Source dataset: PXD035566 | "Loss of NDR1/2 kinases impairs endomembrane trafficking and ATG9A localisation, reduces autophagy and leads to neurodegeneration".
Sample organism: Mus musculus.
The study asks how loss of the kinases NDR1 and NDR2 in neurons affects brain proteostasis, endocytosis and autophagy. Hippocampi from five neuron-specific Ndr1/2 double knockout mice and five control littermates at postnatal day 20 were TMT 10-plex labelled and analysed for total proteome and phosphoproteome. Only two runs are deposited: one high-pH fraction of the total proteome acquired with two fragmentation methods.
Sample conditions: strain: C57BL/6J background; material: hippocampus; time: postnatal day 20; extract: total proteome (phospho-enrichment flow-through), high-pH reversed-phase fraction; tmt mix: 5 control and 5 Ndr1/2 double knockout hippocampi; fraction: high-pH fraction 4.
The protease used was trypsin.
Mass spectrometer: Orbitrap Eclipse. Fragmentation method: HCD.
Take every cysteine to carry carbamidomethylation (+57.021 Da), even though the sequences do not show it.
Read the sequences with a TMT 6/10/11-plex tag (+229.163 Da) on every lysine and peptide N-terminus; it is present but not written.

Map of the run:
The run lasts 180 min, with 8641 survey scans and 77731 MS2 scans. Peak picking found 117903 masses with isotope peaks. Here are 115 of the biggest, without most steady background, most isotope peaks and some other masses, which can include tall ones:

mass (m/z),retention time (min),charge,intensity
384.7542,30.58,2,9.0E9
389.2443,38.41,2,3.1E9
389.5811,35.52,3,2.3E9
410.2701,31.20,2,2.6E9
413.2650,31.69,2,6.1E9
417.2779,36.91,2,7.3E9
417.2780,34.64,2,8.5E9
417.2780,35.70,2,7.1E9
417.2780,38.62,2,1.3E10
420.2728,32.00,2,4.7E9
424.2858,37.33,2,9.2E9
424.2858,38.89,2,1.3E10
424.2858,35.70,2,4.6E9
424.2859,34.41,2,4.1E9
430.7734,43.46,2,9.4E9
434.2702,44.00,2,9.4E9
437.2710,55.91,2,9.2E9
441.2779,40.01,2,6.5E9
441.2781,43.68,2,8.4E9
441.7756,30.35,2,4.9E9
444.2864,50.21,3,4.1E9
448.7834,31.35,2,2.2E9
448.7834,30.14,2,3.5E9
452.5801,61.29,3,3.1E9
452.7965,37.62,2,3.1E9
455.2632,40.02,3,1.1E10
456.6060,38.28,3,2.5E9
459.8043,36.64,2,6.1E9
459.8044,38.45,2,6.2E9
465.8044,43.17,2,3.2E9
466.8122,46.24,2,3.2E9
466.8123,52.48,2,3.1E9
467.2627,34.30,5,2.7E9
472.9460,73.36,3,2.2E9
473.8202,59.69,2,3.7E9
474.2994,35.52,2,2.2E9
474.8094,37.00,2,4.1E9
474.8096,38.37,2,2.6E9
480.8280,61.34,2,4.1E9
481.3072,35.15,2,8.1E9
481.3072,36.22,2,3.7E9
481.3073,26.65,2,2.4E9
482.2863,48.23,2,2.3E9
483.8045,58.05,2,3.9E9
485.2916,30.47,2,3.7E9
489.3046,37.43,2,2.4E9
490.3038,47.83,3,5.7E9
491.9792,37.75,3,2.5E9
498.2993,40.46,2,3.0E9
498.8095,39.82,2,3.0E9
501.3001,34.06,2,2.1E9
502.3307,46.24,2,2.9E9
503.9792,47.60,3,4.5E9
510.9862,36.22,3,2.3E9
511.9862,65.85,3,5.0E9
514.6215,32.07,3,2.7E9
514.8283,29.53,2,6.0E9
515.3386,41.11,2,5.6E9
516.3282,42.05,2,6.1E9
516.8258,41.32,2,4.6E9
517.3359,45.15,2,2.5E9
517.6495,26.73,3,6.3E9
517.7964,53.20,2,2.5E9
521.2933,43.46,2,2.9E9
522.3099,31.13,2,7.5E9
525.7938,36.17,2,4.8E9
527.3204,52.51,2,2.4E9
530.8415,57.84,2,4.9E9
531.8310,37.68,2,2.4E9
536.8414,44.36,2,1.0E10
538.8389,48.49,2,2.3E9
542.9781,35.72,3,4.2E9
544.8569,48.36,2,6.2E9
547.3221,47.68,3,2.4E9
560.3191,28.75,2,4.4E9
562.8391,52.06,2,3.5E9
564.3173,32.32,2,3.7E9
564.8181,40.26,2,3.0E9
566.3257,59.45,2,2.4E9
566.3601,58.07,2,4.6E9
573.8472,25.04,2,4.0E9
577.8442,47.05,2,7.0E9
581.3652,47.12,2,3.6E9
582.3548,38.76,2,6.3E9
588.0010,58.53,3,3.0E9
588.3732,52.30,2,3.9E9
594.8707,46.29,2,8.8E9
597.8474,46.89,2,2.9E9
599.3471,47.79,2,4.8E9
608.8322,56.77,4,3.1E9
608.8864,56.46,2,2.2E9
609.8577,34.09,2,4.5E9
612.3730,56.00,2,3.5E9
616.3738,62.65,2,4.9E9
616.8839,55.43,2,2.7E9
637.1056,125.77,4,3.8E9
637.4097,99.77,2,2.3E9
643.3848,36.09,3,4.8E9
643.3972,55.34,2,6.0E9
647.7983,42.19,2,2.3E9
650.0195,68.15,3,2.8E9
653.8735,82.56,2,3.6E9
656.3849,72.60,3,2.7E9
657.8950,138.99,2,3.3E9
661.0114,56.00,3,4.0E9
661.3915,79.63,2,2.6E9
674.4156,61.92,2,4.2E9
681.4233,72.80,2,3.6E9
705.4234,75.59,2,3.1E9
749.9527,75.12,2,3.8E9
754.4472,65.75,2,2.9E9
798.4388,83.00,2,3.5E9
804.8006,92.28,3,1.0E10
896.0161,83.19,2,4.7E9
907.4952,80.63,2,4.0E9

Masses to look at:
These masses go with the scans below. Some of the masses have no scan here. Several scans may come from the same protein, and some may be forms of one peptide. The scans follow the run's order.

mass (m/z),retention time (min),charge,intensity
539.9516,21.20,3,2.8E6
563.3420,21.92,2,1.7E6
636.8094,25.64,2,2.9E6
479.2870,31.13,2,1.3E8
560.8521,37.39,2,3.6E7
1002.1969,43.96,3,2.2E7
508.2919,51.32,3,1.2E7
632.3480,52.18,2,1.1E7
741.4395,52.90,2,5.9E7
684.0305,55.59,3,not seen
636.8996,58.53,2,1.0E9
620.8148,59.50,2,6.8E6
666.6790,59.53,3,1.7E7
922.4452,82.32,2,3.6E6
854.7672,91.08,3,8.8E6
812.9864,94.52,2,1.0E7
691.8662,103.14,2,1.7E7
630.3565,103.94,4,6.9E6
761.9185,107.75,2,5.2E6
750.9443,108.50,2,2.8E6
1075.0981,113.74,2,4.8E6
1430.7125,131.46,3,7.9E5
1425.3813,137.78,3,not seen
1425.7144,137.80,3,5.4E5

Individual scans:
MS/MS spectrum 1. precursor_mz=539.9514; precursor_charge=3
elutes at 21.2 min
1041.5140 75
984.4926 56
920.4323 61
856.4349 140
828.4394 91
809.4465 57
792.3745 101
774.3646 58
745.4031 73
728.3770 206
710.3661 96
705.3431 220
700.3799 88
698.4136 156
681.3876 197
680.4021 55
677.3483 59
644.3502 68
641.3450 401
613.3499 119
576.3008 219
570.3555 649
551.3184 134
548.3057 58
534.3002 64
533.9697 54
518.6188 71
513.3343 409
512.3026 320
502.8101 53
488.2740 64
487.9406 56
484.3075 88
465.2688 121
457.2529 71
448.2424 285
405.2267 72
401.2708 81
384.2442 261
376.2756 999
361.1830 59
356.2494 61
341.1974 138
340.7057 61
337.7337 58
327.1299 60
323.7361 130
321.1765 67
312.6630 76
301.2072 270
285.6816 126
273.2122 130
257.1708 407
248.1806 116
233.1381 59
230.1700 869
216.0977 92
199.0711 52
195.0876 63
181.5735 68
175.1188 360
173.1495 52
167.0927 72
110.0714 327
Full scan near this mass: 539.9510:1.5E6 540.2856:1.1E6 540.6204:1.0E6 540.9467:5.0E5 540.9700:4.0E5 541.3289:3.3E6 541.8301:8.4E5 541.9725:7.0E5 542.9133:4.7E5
Proposed peptide: AM(+15.99)QESQQGHK (prob. 99%)
Ions assigned:
376.28 → y1
230.17 → whole tag
570.36 → y3
513.33 → y2
257.17 → y2 2+
641.35 → b4-CH4SO
110.07 → H immonium
512.30 → b3-CH4SO
448.24 → b2
301.21 → b1
384.24 → b2-CH4SO
705.34 → b4
576.30 → b3
728.38 → b5-CH4SO
681.39 → y4-NH3
698.41 → y4
856.43 → b6-CH4SO
341.20 → y4-NH3 2+
273.21 → a1
285.68 → y3 2+
792.37 → b5
216.10 → SQ internal
1041.51 → b8-CH4SO
405.23 → y5-NH3 2+
167.09 → GH-CO internal
457.25 → y6 2+
518.62 → parent-CH4SO 3+
195.09 → GH internal
920.43 → b6
677.35 → a4
548.31 → a3
774.36 → b5-H2O
809.45 → y5-NH3
984.49 → b7-CH4SO
680.40 → y4-H2O

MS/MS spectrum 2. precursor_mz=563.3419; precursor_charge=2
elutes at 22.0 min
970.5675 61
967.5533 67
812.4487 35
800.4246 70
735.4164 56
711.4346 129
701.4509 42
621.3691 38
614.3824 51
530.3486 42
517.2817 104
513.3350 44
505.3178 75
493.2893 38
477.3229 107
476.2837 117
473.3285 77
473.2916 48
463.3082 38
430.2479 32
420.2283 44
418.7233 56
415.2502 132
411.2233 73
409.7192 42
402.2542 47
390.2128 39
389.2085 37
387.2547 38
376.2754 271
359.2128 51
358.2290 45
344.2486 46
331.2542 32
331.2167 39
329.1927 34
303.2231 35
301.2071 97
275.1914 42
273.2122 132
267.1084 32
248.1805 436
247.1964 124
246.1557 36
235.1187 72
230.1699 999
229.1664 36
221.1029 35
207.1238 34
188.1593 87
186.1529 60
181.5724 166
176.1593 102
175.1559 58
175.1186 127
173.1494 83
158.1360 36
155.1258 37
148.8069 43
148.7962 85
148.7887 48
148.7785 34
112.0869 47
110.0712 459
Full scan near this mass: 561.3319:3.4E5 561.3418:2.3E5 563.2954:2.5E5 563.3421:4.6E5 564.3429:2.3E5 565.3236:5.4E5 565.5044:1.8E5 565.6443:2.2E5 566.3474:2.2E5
Proposed peptide: AGGPHTK (prob. 99%)
Ions assigned:
230.17 → whole tag
110.07 → H immonium
376.28 → y1
273.21 → a1
415.25 → b3
711.43 → y4
477.32 → y2
301.21 → b1
614.38 → y3
358.23 → b2
387.25 → a3

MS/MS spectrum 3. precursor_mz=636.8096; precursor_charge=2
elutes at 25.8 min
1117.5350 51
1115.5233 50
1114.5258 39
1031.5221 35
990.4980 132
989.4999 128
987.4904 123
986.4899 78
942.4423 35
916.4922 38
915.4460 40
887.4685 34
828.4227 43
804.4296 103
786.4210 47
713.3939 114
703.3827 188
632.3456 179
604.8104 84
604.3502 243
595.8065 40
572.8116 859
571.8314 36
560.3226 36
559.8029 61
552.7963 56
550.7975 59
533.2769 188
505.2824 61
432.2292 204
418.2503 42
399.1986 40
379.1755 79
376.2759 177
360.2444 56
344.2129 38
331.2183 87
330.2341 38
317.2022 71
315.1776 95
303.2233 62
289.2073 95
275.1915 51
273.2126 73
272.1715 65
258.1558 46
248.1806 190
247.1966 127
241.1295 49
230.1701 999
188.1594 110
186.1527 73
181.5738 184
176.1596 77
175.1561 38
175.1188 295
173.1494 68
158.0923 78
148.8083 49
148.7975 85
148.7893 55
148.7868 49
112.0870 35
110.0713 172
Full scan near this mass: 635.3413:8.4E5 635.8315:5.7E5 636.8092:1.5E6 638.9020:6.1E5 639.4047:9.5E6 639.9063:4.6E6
Proposed peptide: SDTVATM(+15.99)M(+15.99)R (prob. 99%)
Ions assigned:
230.17 → whole tag
175.12 → y1
604.35 → a4
432.23 → b2
703.38 → b5
533.28 → b3
632.35 → b4
804.43 → b6
289.21 → a1
604.81 → parent-CH4SO 2+
158.09 → y1-NH3
317.20 → b1
505.28 → a3
786.42 → b6-H2O
258.16 → y2-CH4SO
112.09 → R-NH3 immonium
887.47 → b7-CH4SO

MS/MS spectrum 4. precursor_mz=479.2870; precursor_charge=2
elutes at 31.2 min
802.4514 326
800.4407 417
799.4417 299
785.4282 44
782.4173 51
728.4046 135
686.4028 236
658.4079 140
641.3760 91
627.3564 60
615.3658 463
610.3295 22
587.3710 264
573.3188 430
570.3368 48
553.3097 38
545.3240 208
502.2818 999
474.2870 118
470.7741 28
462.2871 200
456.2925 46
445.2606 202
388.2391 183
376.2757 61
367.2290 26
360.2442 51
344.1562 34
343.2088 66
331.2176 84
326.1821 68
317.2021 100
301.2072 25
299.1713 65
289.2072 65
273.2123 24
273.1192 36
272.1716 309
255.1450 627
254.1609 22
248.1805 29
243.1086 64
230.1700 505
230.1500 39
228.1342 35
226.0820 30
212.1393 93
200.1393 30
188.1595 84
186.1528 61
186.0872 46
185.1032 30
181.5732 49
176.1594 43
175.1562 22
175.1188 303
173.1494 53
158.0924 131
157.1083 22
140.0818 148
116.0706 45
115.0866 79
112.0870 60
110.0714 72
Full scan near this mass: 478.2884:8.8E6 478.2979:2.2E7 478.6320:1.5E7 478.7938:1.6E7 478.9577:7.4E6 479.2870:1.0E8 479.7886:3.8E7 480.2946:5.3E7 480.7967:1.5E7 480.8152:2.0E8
Proposed peptide: SANLAPR (prob. 99%)
Ions assigned:
502.28 → b3
255.15 → y2-NH3
230.17 → whole tag
615.37 → b4
272.17 → y2
175.12 → y1
587.37 → a4
686.40 → b5
388.24 → b2
658.41 → a5
158.09 → y1-NH3
474.29 → a3
317.20 → b1
641.38 → y6
326.18 → y3-NH3
343.21 → y3
299.17 → ANL internal
289.21 → a1
112.09 → R-NH3 immonium
360.24 → a2
570.34 → y5
456.29 → y4
186.09 → AN internal
553.31 → y5-NH3
228.13 → NL internal
200.14 → NL-CO internal
470.77 → parent-NH3 2+
254.16 → y2-H2O
157.11 → y1-H2O

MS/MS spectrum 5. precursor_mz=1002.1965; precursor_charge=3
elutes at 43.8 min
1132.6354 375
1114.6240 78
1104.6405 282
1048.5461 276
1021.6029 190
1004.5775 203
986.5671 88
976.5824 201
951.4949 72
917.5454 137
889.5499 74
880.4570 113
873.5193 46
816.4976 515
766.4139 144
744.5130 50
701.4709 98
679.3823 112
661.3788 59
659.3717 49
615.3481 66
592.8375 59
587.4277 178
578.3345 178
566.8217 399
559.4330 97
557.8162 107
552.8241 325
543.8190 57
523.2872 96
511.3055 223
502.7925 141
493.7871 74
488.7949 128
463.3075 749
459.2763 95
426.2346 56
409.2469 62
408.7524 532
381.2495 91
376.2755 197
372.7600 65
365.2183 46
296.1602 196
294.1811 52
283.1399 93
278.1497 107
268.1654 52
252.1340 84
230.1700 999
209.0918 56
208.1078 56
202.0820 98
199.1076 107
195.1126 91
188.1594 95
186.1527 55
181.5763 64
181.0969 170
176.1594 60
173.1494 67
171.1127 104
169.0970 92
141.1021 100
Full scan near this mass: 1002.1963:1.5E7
Proposed peptide: KNDTSQPPTLNSSQPANSTDSK (prob. 99%)
Ions assigned:
230.17 → whole tag
463.31 → y2
408.75 → b3 2+
816.50 → b3
566.82 → b6 2+
1132.64 → b6
1104.64 → a6
1048.55 → y8
1004.58 → b5
976.58 → a5
376.28 → y1
296.16 → PPT internal
587.43 → b1
578.33 → y3
181.10 → PT-H2O internal
766.41 → y5
502.79 → b5 2+
917.55 → b4
880.46 → y6
679.38 → y4
199.11 → PT internal
278.15 → PPT-H2O internal
557.82 → b6-H2O 2+
171.11 → PT-CO internal
141.10 → PA-CO internal
202.08 → NS internal
701.47 → b2
559.43 → a1
523.29 → PPTLN internal
459.28 → b4 2+
283.14 → PAN internal
169.10 → PA internal
195.11 → PP internal
986.57 → b5-H2O
1114.62 → b6-H2O
493.79 → b5-H2O 2+
889.55 → a4
951.49 → y7
615.35 → b7 2+
409.25 → PPTL internal
426.23 → PTLN internal

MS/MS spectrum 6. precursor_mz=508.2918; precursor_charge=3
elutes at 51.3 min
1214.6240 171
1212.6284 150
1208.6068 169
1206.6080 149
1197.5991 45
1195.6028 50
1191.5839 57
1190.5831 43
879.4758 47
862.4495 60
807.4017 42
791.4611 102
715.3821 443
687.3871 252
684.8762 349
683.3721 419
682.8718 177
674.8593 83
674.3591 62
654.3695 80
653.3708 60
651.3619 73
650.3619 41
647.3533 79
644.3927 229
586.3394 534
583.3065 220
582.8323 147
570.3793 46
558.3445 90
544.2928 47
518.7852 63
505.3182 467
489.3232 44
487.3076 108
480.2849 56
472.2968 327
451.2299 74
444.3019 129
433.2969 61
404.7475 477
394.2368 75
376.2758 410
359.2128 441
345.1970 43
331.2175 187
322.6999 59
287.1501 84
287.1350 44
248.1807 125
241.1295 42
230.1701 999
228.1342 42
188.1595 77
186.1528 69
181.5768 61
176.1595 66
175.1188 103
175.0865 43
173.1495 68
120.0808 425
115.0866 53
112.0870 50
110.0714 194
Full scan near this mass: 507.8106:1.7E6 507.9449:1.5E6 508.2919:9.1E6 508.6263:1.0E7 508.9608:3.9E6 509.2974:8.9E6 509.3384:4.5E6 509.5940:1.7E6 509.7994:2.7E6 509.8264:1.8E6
Proposed peptide: ELNEFREK (prob. 99%)
Ions assigned:
230.17 → whole tag
586.34 → b3
404.75 → y4 2+
505.32 → y2
715.38 → b4
359.21 → b1
120.08 → F immonium
376.28 → y1
472.30 → b2
687.39 → a4
644.39 → y3-NH3
582.83 → y7 2+
444.30 → a2
487.31 → y2-H2O
791.46 → y4-NH3
558.34 → a3
862.45 → b5
322.70 → y3-NH3 2+
112.09 → R-NH3 immonium
228.13 → LN internal

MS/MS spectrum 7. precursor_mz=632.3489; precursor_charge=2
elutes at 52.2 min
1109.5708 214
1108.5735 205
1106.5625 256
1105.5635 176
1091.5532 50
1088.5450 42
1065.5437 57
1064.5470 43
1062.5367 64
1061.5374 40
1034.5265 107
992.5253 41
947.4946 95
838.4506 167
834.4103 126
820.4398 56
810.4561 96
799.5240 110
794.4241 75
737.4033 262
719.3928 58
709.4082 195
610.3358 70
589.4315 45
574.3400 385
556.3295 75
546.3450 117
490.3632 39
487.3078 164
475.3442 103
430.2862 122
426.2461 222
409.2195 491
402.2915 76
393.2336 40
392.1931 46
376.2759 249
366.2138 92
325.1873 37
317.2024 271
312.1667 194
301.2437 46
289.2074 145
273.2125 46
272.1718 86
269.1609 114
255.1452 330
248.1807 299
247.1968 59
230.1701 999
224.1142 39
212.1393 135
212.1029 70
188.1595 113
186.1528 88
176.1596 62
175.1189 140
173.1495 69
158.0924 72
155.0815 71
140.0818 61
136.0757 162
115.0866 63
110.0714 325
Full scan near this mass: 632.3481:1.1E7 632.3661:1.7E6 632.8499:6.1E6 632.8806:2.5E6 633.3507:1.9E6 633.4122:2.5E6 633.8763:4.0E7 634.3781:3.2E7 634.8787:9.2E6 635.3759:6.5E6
Proposed peptide: SLGSYTPGPR (prob. 99%)
Ions assigned:
230.17 → whole tag
409.22 → y4-NH3
574.34 → b4
255.15 → y2-NH3
317.20 → b1
737.40 → b5
426.25 → y4
709.41 → a5
312.17 → y3-NH3
838.45 → b6
487.31 → b3
136.08 → Y immonium
289.21 → a1
175.12 → y1
834.41 → y8
430.29 → b2
546.35 → a4
810.46 → a6
947.49 → y9
272.17 → y2
402.29 → a2
556.33 → b4-H2O
158.09 → y1-NH3
155.08 → PG internal
719.39 → b5-H2O
820.44 → b6-H2O
992.53 → b8

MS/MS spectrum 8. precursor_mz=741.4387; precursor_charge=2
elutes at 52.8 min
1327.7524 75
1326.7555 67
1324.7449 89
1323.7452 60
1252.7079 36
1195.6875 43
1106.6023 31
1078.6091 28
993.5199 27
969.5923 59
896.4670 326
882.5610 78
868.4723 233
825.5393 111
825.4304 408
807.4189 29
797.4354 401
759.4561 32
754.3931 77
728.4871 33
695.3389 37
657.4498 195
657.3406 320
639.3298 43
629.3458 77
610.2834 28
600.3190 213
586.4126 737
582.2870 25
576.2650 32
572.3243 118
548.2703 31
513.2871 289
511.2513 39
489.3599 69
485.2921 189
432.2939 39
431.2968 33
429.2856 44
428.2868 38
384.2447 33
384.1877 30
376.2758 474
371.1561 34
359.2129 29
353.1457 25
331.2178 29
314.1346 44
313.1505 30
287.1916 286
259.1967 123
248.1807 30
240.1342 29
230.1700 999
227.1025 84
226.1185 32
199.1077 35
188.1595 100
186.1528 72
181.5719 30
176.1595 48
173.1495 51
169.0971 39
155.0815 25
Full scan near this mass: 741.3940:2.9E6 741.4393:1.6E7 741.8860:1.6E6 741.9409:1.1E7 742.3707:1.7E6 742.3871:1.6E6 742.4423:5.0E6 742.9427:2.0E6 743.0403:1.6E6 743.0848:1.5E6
Proposed peptide: GPESGPAAPLK (prob. 99%)
Ions assigned:
230.17 → whole tag
586.41 → y3
376.28 → y1
825.43 → b7
797.44 → a7
896.47 → b8
657.34 → b5
513.29 → b3
287.19 → b1
868.47 → a8
600.32 → b4
657.45 → y4
259.20 → a1
572.32 → a4
825.54 → y6
227.10 → PE internal
882.56 → y7
754.39 → b6
629.35 → a5
489.36 → y2
969.59 → y8
314.13 → PES internal
1195.69 → y10
639.33 → b5-H2O
169.10 → PA internal
199.11 → PE-CO internal
371.16 → PESG internal
728.49 → y5
384.24 → b2
226.12 → GPA internal
1106.60 → b10
313.15 → SGPA internal
240.13 → PAA internal
807.42 → b7-H2O
1078.61 → a10
993.52 → b9
155.08 → GP internal

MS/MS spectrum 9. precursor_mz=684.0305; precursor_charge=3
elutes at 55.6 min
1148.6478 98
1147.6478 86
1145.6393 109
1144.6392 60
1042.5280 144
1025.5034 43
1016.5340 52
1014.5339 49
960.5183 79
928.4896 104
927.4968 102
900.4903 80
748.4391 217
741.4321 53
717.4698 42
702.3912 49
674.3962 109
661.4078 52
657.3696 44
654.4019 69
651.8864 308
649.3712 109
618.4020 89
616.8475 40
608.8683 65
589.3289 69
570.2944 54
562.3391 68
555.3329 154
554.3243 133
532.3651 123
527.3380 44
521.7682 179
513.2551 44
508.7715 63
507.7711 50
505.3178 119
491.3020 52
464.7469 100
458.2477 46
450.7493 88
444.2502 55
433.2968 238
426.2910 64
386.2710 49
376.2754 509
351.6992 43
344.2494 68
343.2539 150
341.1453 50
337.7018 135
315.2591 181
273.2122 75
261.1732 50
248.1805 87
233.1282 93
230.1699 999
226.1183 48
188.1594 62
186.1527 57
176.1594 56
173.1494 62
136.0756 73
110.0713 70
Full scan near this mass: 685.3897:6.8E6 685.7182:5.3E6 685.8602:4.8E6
Proposed peptide: RGQMPENPYSEVGK (prob. 99%)
Ions assigned:
230.17 → whole tag
376.28 → y1
433.30 → y2
748.44 → y5
521.77 → b7 2+
1042.53 → b7
554.32 → b3-NH3
532.37 → y3
674.40 → a4
928.49 → b6
464.75 → b6 2+
900.49 → a6
136.08 → Y immonium
570.29 → b8 2+
661.41 → y4
341.15 → PEN internal
702.39 → b4
1014.53 → a7
386.27 → b1
513.26 → b7-NH3 2+
1025.50 → b7-NH3
351.70 → b4 2+

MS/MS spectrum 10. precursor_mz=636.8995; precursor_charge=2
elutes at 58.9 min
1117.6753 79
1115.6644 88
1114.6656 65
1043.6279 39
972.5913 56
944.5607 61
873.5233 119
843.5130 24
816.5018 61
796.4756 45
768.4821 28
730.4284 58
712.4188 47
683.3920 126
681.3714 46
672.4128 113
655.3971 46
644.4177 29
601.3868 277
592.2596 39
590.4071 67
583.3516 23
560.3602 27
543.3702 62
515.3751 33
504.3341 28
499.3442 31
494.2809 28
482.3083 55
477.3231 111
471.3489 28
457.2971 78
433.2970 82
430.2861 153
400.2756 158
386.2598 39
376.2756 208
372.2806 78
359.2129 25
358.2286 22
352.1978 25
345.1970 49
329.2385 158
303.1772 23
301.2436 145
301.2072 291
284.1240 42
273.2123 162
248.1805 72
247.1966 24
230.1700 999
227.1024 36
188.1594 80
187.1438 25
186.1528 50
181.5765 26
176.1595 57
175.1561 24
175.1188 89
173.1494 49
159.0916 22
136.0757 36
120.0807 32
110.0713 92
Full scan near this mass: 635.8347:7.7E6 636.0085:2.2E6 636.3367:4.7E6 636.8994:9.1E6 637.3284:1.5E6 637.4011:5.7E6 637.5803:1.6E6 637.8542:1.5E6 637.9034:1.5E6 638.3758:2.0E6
Proposed peptide: VTIEPAGK (prob. 98%)
Ions assigned:
230.17 → whole tag
601.39 → y4
376.28 → y1
329.24 → b1
430.29 → b2
301.24 → a1
672.41 → b4
433.30 → y2
543.37 → b3
944.56 → y7
730.43 → y5
712.42 → y5-H2O
515.38 → a3
644.42 → a4
504.33 → y3
843.51 → y6
Likely co-fragmented peptide: AVGPEITK, charge 2, m/z 636.90; its peaks: b2 400.28, b3 457.30, y2 477.32, y3 590.41, b5 683.39, b6 796.48, y5 816.50, y6 873.52, y7 972.59

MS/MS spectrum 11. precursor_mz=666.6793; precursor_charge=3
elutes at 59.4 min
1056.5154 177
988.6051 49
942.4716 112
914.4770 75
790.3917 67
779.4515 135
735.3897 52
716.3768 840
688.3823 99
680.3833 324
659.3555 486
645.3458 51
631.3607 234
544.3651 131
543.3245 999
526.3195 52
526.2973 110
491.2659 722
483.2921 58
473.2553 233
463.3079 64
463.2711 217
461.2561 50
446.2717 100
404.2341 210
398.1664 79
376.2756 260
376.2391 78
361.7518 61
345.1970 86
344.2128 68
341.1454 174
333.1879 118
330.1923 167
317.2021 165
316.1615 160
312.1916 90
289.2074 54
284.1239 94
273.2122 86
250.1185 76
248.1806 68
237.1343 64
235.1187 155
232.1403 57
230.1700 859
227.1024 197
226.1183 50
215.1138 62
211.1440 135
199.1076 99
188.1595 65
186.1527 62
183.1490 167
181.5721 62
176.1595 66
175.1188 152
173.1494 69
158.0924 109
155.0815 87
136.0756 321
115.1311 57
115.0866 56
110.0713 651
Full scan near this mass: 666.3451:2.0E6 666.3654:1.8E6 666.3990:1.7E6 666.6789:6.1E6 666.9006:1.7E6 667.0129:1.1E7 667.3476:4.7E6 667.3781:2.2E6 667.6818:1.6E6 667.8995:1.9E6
Proposed peptide: SSSPAGPENYVHPLTGR (prob. 99%)
Ions assigned:
543.32 → y5
230.17 → whole tag
716.38 → b6
491.27 → b3
110.07 → H immonium
659.36 → b5
680.38 → y6
136.08 → Y immonium
631.36 → a5
473.26 → b3-H2O
463.27 → a3
404.23 → b2
227.10 → PE internal
1056.52 → b9
341.15 → PEN internal
183.15 → PL-CO internal
317.20 → b1
316.16 → y3-NH3
235.12 → HP internal
175.12 → y1
211.14 → PL internal
779.45 → y7
333.19 → y3
942.47 → b8
526.30 → y5-NH3
158.09 → y1-NH3
446.27 → y4
199.11 → PE-CO internal
688.38 → a6
284.12 → GPE internal
312.19 → PLT internal
155.08 → GP internal
398.17 → GPEN internal
376.24 → a2
914.48 → a8
237.13 → VH internal
215.11 → y2-NH3
232.14 → y2
289.21 → a1
226.12 → PAG internal

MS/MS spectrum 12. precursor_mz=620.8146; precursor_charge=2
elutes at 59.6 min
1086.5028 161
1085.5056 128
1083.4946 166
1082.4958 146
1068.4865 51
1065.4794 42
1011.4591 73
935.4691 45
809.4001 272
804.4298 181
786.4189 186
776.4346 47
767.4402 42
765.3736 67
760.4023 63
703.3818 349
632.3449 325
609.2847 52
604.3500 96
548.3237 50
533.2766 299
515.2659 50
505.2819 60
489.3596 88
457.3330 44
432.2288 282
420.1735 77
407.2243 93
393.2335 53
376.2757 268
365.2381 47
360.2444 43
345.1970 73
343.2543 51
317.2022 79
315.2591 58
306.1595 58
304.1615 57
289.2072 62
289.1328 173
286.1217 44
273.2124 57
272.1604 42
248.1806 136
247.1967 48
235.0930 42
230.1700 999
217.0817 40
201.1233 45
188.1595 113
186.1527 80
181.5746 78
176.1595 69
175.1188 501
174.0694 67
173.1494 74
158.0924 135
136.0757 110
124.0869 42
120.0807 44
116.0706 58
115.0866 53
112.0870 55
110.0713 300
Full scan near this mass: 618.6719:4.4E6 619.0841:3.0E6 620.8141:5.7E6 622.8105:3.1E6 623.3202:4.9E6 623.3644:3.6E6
Against scan 3, this peptide measures about 31.99 Da lighter. Recurring here: that scan's b1, b2, b3, b4, b5, b6 and y1.
Proposed peptide: SDTVATMMR (prob. 99%)
Ions assigned:
230.17 → whole tag
175.12 → y1
703.38 → b5
632.34 → b4
533.28 → b3
432.23 → b2
809.40 → y7
786.42 → b6-H2O
804.43 → b6
289.13 → y2-NH3
158.09 → y1-NH3
604.35 → a4
317.20 → b1
420.17 → y3-NH3
289.21 → a1
505.28 → a3
306.16 → y2
112.09 → R-NH3 immonium
609.28 → y5
515.27 → b3-H2O
776.43 → a6
201.12 → TV internal
935.47 → b7
272.16 → TVA internal
217.08 → DT internal

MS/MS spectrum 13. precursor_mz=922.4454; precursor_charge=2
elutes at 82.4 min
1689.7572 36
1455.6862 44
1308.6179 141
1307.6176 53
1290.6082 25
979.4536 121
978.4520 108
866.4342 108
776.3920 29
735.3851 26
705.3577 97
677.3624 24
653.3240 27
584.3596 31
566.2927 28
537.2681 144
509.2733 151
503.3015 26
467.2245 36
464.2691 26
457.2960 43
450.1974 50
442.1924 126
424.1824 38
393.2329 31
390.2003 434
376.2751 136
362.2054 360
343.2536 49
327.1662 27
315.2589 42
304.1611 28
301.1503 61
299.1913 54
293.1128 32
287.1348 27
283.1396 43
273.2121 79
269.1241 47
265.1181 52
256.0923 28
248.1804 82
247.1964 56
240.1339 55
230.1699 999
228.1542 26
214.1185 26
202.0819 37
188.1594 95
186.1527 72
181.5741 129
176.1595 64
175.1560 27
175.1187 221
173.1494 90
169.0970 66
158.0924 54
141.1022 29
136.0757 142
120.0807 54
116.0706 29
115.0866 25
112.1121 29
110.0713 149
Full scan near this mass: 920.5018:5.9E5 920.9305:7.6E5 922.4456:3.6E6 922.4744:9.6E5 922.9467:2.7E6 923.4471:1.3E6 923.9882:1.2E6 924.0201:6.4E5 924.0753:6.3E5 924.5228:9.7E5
Proposed peptide: CFPAASDVNSVYER (prob. 99%)
Ions assigned:
230.17 → whole tag
390.20 → b1
362.21 → a1
175.12 → y1
509.27 → a2
537.27 → b2
136.08 → Y immonium
442.19 → PAASD internal
979.45 → b7 isotope
978.45 → b7
866.43 → y7
705.36 → b4
301.15 → VNS internal
240.13 → PAA internal
120.08 → F immonium
158.09 → y1-NH3
1307.62 → y12
450.20 → y3-NH3
283.14 → VNS-H2O internal
467.22 → y3
776.39 → b5
566.29 → y4
304.16 → y2
327.17 → PAAS internal
653.32 → y5
287.13 → y2-NH3
677.36 → a4

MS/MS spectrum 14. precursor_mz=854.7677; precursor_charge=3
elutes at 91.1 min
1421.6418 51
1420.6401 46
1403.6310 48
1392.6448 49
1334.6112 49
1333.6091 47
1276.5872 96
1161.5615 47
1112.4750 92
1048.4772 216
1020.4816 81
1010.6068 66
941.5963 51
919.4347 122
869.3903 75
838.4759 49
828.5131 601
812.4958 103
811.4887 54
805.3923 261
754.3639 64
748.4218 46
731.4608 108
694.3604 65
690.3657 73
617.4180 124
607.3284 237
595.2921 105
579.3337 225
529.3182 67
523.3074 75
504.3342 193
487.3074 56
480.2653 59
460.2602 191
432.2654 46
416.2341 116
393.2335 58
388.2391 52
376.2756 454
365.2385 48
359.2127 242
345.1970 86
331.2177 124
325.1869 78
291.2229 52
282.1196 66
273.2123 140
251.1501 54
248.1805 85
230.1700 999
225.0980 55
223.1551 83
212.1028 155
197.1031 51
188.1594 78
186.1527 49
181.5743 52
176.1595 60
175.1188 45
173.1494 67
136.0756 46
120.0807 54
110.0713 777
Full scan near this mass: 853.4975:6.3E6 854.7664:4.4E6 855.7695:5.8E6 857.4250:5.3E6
Proposed peptide: ETFM(+15.99)DNEIDGSHLPNLQK (prob. 99%)
Ions assigned:
230.17 → whole tag
110.07 → H immonium
828.51 → y5
376.28 → y1
805.39 → b5-CH4SO
359.21 → b1
607.33 → b3
579.33 → a3
1048.48 → b7-CH4SO
504.33 → y2
460.26 → b2
212.10 → PN internal
617.42 → y3
331.22 → a1
919.43 → b6-CH4SO
731.46 → y4
1276.59 → b9-CH4SO
1112.48 → b7
223.16 → HL-CO internal
325.19 → LPN internal
869.39 → b5
690.37 → b4-CH4SO
282.12 → GSH internal
754.36 → b4
487.31 → y2-NH3
225.10 → SH internal
120.08 → F immonium
251.15 → HL internal
811.49 → y5-NH3
197.10 → SH-CO internal
941.60 → y6
1421.64 → b11-CH4SO isotope
1334.61 → b10-CH4SO isotope
1333.61 → b10-CH4SO
1161.56 → b8-CH4SO
432.27 → a2
1420.64 → b11-CH4SO

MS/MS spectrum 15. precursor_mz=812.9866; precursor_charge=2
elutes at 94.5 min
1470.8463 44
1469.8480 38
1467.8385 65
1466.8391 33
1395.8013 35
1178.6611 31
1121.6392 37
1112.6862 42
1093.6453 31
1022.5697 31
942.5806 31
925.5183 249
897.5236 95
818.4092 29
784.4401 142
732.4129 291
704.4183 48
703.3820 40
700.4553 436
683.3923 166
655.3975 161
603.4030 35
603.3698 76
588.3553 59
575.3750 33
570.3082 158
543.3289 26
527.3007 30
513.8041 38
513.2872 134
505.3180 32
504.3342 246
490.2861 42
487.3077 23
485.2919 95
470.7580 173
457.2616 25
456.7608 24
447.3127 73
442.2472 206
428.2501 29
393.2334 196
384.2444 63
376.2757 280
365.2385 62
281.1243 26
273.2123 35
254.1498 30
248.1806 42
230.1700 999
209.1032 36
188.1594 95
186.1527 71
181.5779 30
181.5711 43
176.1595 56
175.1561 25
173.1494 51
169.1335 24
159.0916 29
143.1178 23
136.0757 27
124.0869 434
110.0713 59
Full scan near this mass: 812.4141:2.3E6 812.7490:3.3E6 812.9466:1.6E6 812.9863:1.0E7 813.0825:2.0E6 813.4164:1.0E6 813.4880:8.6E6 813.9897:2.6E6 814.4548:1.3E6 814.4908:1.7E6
Proposed peptide: PGEGLELPVGAK (prob. 99%)
Ions assigned:
230.17 → whole tag
700.46 → y5
376.28 → y1
925.52 → b7
504.33 → y3
683.39 → b5
655.40 → a5
570.31 → b4
513.29 → b3
485.29 → a3
897.52 → a7
447.31 → y2
384.24 → b2
1112.69 → y9
1121.64 → b9
603.40 → y4
1178.66 → b10
1093.65 → a9
942.58 → y7
1022.57 → b8
254.15 → PVG internal
487.31 → y3-NH3

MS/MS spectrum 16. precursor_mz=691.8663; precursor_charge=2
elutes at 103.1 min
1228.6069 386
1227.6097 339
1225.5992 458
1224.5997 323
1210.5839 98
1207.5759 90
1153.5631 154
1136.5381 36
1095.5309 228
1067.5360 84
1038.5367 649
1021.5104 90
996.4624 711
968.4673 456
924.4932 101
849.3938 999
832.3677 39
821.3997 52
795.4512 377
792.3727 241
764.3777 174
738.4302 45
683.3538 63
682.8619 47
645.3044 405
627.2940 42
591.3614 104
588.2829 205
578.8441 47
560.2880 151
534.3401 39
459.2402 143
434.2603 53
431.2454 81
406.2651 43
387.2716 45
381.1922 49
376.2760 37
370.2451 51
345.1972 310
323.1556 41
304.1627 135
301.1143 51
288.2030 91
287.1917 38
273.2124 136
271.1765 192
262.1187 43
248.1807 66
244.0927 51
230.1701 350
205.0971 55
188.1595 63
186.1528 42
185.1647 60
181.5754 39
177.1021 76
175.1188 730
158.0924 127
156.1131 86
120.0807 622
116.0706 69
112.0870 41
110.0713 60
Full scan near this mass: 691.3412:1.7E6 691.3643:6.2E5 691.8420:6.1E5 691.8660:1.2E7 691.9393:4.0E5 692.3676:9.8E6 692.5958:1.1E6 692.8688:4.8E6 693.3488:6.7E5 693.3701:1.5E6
Proposed peptide: DNEGFGFVLR (prob. 99%)
Ions assigned:
849.39 → b6
175.12 → y1
996.46 → b7
1038.54 → y9
120.08 → F immonium
968.47 → a7
645.30 → b4
795.45 → y7
230.17 → whole tag
345.20 → b1
792.37 → b5
1095.53 → b8
588.28 → b3
271.18 → y2-NH3
764.38 → a5
560.29 → a3
459.24 → b2
158.09 → y1-NH3
591.36 → y5
924.49 → y8
288.20 → y2
1021.51 → y9-NH3
1067.54 → a8
431.25 → a2
177.10 → GF-CO internal
683.35 → parent-NH3 2+
205.10 → GF internal
821.40 → a6
370.25 → y3-NH3
244.09 → NE internal
301.11 → NEG internal
682.86 → parent-H2O 2+
738.43 → y6
387.27 → y3
262.12 → GFG internal
627.29 → b4-H2O
112.09 → R-NH3 immonium
832.37 → b6-NH3
534.34 → y4

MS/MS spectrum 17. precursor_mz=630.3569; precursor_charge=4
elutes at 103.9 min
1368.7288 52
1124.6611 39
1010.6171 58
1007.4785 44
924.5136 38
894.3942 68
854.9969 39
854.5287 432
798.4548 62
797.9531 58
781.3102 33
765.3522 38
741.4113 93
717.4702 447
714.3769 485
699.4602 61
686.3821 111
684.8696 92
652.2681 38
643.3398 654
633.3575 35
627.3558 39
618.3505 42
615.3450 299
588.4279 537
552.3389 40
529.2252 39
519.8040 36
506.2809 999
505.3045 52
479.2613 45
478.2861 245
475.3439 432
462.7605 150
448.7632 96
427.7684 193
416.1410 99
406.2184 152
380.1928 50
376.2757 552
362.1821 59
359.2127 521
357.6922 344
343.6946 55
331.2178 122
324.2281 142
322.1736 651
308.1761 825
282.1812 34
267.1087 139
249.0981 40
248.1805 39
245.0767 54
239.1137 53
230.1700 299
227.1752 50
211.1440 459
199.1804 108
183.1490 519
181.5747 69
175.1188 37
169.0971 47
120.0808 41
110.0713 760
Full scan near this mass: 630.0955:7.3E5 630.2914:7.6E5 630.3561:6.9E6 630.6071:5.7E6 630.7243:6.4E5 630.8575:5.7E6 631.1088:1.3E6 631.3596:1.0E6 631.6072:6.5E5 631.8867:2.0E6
Proposed peptide: EFHAPLIIDENGVHELVK (prob. 99%)
Ions assigned:
506.28 → b2
110.07 → H immonium
643.34 → b3
322.17 → b3 2+
376.28 → y1
588.43 → y3
359.21 → b1
183.15 → PL-CO internal
714.38 → b4
211.14 → PL internal
717.47 → y4
475.34 → y2
854.53 → y5
357.69 → b4 2+
615.35 → a3
230.17 → whole tag
478.29 → a2
427.77 → y5 2+
406.22 → b5 2+
462.76 → b6 2+
324.23 → PLI internal
267.11 → HE internal
331.22 → a1
686.38 → a4
199.18 → LI-CO internal
416.14 → DENG internal
741.41 → y11 2+
684.87 → y10 2+
798.45 → y12 2+ isotope
699.46 → y4-H2O
362.18 → HEL-H2O internal
1010.62 → y7
797.95 → y12 2+
245.08 → DE internal
239.11 → HE-CO internal
1368.73 → y10
227.18 → LI internal
380.19 → HEL internal
169.10 → AP internal
479.26 → VHEL internal
618.35 → y9-H2O 2+
120.08 → F immonium
249.10 → HE-H2O internal
552.34 → PLIID internal
627.36 → y9 2+
1124.66 → y8
924.51 → b6
633.36 → b9 2+
282.18 → APL internal

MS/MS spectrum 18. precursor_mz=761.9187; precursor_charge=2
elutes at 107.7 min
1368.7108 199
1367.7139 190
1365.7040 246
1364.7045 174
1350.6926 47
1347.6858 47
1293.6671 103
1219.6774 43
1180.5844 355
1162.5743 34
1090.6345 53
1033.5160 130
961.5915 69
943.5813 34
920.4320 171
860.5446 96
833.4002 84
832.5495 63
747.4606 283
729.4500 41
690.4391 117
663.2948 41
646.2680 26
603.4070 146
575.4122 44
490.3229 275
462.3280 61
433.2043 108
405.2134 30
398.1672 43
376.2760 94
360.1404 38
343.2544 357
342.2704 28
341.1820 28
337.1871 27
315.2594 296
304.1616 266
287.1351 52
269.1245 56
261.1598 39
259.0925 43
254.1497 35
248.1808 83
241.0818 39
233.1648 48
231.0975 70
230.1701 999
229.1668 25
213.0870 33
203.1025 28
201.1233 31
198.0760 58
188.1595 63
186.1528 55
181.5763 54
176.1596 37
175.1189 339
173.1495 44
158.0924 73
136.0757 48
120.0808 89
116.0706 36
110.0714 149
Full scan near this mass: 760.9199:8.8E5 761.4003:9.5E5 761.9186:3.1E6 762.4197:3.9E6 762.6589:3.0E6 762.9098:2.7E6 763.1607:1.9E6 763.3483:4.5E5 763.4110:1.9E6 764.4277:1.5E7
Proposed peptide: IFLSGITEEER (prob. 99%)
Ions assigned:
230.17 → whole tag
343.25 → b1
1180.58 → y10
175.12 → y1
315.26 → a1
747.46 → b5
490.32 → b2
304.16 → y2
920.43 → y8
603.41 → b3
1033.52 → y9
690.44 → b4
433.20 → y3
860.54 → b6
120.08 → F immonium
833.40 → y7
158.09 → y1-NH3
231.10 → TE internal
961.59 → b7
832.55 → a6
462.33 → a2
1090.63 → b8
287.14 → y2-NH3
233.16 → FL-CO internal
575.41 → a3
259.09 → EE internal
1219.68 → b9
663.29 → y5
729.45 → b5-H2O
261.16 → FL internal
241.08 → EE-H2O internal
360.14 → TEE internal
943.58 → b7-H2O
1162.57 → y10-H2O
213.09 → TE-H2O internal
201.12 → LS internal
405.21 → FLSG internal
203.10 → TE-CO internal
646.27 → y5-NH3

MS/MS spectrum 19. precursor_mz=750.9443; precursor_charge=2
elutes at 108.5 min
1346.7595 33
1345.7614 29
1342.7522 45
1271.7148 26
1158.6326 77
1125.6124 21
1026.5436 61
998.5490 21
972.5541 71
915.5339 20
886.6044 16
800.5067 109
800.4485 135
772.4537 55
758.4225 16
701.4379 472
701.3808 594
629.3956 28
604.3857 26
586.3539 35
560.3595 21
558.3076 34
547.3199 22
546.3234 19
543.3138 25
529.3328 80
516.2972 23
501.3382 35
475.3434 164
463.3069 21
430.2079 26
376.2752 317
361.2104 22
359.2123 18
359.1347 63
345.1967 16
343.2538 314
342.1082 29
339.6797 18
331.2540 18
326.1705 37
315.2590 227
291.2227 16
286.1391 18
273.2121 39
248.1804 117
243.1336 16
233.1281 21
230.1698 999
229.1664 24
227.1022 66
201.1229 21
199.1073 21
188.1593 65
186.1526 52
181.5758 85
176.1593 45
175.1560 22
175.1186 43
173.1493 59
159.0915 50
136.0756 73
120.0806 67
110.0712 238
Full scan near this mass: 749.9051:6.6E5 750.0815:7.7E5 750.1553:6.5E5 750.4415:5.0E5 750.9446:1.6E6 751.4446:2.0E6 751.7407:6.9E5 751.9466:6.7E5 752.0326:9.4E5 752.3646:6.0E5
Proposed peptide: LWGDVPEVK (prob. 99%)
Ions assigned:
230.17 → whole tag
701.38 → b4
701.44 → y4
376.28 → y1
343.25 → b1
315.26 → a1
475.34 → y2
800.45 → b5
800.51 → y5
529.33 → b2
1158.63 → y8
972.55 → y7
227.10 → PE internal
359.13 → WGD internal
1026.54 → b7
772.45 → a5
159.09 → W immonium
326.17 → VPE internal
586.35 → b3
501.34 → a2
604.39 → y3
998.55 → a7
1125.61 → b8
199.11 → PE-CO internal
915.53 → y6

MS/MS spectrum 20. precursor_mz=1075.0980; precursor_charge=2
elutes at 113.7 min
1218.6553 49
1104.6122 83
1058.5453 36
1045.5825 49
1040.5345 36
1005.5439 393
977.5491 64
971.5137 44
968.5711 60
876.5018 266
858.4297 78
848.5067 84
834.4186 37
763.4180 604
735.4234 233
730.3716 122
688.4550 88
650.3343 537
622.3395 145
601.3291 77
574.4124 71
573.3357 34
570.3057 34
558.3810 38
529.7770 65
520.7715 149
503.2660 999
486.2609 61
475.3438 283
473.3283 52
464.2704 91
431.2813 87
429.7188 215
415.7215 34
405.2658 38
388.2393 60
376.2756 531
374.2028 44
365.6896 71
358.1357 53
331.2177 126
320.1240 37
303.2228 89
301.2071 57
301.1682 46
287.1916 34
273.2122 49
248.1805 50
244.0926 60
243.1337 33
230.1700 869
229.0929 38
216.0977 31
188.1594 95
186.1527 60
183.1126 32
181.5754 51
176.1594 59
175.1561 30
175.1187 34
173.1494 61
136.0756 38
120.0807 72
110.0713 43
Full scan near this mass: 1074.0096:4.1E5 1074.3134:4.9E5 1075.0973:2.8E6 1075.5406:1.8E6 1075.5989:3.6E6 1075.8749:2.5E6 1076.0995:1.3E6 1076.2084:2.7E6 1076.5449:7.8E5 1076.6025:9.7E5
Proposed peptide: TGDFLIEVNNENVVK (prob. 99%)
Ions assigned:
503.27 → b3
230.17 → whole tag
763.42 → b5
650.33 → b4
376.28 → y1
1005.54 → b7
475.34 → y2
876.50 → b6
735.42 → a5
622.34 → a4
331.22 → b1
303.22 → a1
688.46 → y4
848.51 → a6
1104.61 → b8
120.08 → F immonium
574.41 → y3
977.55 → a7
244.09 → NE internal
388.24 → b2
358.14 → NNE internal
1218.66 → b9
1045.58 → y7
229.09 → NN internal
320.12 → GDF internal
243.13 → IE internal
216.10 → NE-CO internal
Likely co-fragmented peptide: AYHEQLSVAEITNACFEPANQM(+15.99)VK, charge 3, m/z 1075.54; its peaks: b2 464.27, b3 601.33, b4 730.37, b5 858.43, b6 971.51, b7 1058.55

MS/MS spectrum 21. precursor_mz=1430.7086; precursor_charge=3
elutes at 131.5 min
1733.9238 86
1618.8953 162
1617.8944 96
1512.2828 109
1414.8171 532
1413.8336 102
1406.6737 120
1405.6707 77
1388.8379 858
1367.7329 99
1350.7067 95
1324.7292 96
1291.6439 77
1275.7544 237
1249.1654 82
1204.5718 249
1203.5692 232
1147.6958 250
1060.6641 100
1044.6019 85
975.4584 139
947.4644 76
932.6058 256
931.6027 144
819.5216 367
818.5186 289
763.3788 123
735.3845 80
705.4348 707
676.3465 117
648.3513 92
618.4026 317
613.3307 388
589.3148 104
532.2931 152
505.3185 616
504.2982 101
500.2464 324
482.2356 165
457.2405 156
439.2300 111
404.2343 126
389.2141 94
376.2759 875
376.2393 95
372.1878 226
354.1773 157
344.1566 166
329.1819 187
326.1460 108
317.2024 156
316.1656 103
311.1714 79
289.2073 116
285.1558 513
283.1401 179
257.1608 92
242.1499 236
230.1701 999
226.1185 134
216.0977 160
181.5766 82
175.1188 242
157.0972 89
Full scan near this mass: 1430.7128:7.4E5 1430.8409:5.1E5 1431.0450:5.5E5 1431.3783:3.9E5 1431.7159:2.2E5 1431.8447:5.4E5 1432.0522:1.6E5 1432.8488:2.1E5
Proposed peptide: SSQGSSM(+15.99)EIDPQATEPGQLRPDDSLTVSSPFAAAIAGAVR selected as M+1 (prob. 35%); else SSQGSSM(+15.99)EIDPQATEPGQ(+0.98)LRPDDSLTVSSPFAAAIAGAVR (prob. 15%); else SSQGSSMEIDPQATEP(+15.99)GQLRPDDSLTVSSPFAAAIAGAVR selected as M+1 (prob. 5%); else anything else (prob. 45%)
Ions assigned (best match):
230.17 → whole tag
1204.57 → b10-CH4SO isotope
175.12 → y1
1203.57 → b10-CH4SO
1618.90 → y17 isotope
317.20 → b1
532.29 → b3
975.46 → b8-CH4SO
404.23 → b2
763.38 → b6
676.35 → b5
289.21 → a1
589.31 → b4
504.30 → a3
1617.89 → y17
376.24 → a2
648.35 → a5
257.16 → y2-NH3
735.38 → a6

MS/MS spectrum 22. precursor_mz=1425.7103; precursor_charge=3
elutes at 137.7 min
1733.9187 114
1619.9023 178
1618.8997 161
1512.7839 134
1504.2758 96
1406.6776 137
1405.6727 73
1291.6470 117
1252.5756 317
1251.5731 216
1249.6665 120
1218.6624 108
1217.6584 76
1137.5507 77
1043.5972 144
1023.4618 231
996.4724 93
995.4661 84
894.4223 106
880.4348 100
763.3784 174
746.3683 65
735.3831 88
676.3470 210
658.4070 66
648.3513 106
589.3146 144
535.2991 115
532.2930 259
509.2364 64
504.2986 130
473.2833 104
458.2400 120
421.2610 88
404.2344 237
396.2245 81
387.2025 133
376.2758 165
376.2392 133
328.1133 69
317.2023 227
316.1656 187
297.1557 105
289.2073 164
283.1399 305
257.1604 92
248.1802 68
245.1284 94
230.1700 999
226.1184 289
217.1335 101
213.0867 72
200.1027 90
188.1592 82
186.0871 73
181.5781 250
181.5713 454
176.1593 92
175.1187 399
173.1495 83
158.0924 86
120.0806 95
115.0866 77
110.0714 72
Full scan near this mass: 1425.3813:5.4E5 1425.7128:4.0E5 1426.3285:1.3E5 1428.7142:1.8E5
Proposed peptide: SSQGSSMEIDPQATEPGQLRPDDSLTVSSPFAAAIAGAVR selected as M+2 (prob. 70%); else SSQGSSMEIDPQATEPGQ(+0.98)LRPDDSLTVSSPFAAAIAGAVR selected as M+1 (prob. 10%); else SSQGSSMEIDPQ(+0.98)ATEPGQLRPDDSLTVSSPFAAAIAGAVR selected as M+1 (prob. 10%)
Ions assigned (best match):
230.17 → whole tag
175.12 → y1
1252.58 → b10 isotope
283.14 → PGQ internal
532.29 → b3
404.23 → b2
1023.46 → b8
317.20 → b1
1251.57 → b10
676.35 → b5
316.17 → PFA internal
763.38 → b6
289.21 → a1
1043.60 → y11
589.31 → b4
376.24 → a2
387.20 → PFAA internal
504.30 → a3
458.24 → PFAAA internal
1218.66 → y13 isotope
648.35 → a5
894.42 → b7
297.16 → PQA internal
473.28 → y5
120.08 → F immonium
996.47 → a8 isotope
257.16 → y2-NH3
200.10 → AGA internal
735.38 → a6
158.09 → y1-NH3
995.47 → a8
396.22 → PGQL internal
1217.66 → y13
328.11 → PDD internal

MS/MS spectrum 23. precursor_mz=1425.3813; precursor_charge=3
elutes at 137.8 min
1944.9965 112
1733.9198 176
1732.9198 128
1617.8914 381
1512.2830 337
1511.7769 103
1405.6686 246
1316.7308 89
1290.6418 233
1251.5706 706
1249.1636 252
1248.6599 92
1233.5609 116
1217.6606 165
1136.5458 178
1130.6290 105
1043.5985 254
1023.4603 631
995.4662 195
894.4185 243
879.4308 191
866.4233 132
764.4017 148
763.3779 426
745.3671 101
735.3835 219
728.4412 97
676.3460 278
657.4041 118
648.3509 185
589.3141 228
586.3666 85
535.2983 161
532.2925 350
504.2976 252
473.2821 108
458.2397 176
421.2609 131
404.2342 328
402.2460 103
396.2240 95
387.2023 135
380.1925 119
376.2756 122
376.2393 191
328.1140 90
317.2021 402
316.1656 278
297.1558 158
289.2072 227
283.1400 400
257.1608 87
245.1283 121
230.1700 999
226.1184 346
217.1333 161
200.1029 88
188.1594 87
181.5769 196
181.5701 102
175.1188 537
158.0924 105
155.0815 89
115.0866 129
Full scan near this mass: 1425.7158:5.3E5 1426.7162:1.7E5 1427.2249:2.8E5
Proposed peptide: SSQGSSMEIDPQATEPGQLRPDDSLTVSSPFAAAIAGAVR selected as M+1 (prob. 99%)
Ions assigned:
230.17 → whole tag
1251.57 → b10
1023.46 → b8
175.12 → y1
763.38 → b6
317.20 → b1
283.14 → PGQ internal
1617.89 → y17
532.29 → b3
226.12 → PQ internal
1512.28 → y30 2+ isotope
404.23 → b2
316.17 → PFA internal
676.35 → b5
1043.60 → y11
504.30 → a3
1249.16 → y25 2+ isotope
894.42 → b7
1290.64 → y38 3+
589.31 → b4
289.21 → a1
735.38 → a6
995.47 → a8
376.24 → a2
648.35 → a5
1136.55 → b9
1733.92 → y18 isotope
458.24 → PFAAA internal
1217.66 → y13
217.13 → PF-CO internal
297.16 → PQA internal
387.20 → PFAA internal
866.42 → a7
1732.92 → y18
245.13 → PF internal
657.40 → y7
1233.56 → b10-H2O
1945.00 → y20
473.28 → y5
1130.63 → y12
158.09 → y1-NH3
1511.78 → y30 2+
402.25 → y4
745.37 → b6-H2O
728.44 → y8
396.22 → PGQL internal
1248.66 → y25 2+
328.11 → PDD internal
1316.73 → y14
155.08 → PG internal
200.10 → QA internal
257.16 → y2-NH3
586.37 → y6

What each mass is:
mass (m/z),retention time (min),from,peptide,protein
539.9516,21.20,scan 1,AM(+15.99)QESQQGHK,Shank2
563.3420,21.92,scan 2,AGGPHTK,Dscaml1
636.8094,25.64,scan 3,SDTVATM(+15.99)M(+15.99)R,Shank2
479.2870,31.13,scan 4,SANLAPR,Shank2
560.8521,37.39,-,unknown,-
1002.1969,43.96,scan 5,KNDTSQPPTLNSSQPANSTDSK,Shank2
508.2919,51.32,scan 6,ELNEFREK,Pfdn2
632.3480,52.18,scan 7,SLGSYTPGPR,Shank2
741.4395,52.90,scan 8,GPESGPAAPLK,Shank2
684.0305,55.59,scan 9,RGQMPENPYSEVGK,Shank2
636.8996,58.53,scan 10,VTIEPAGK,Dscaml1
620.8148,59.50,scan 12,SDTVATMMR,Shank2
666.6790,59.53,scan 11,SSSPAGPENYVHPLTGR,Shank2
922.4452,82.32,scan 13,CFPAASDVNSVYER,Shank2
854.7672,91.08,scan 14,ETFM(+15.99)DNEIDGSHLPNLQK,Shank2
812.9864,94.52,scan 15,PGEGLELPVGAK,Shank2
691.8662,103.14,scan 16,DNEGFGFVLR,Shank2
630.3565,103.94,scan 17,EFHAPLIIDENGVHELVK,Uap1
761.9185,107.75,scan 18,IFLSGITEEER,Shank2
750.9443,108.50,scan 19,LWGDVPEVK,Shank2
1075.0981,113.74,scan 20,TGDFLIEVNNENVVK,Shank2
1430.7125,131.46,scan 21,SSQGSSM(+15.99)EIDPQATEPGQLRPDDSLTVSSPFAAAIAGAVR selected as M+1 (only a guess),"Shank2, if the peptide is right"
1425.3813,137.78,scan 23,SSQGSSMEIDPQATEPGQLRPDDSLTVSSPFAAAIAGAVR selected as M+1,Shank2
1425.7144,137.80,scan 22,SSQGSSMEIDPQATEPGQLRPDDSLTVSSPFAAAIAGAVR selected as M+2 (uncertain),Shank2

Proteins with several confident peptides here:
- Scans 1, 3, 4, 5, 7, 8, 9, 11, 12, 13, 14, 15, 16, 18, 19, 20, 22 and 23: 16 peptides of SH3 and multiple ankyrin repeat domains protein 2 (Shank2, Q80Z38). These scans cover residues 84-93, 254-263, 302-316, 430-443, 479-489, 564-572, 607-620, 673-712, 806-833, 851-860, 1067-1088, 1229-1237, 1267-1285 and 1432-1449 of its 1476 residues. Scan 21 may belong here too.
- Scans 2 and 10: 2 peptides of Cell adhesion molecule DSCAML1 (Dscaml1, Q4VA61). These scans cover residues 1280-1287 and 2013-2019 of its 2053 residues.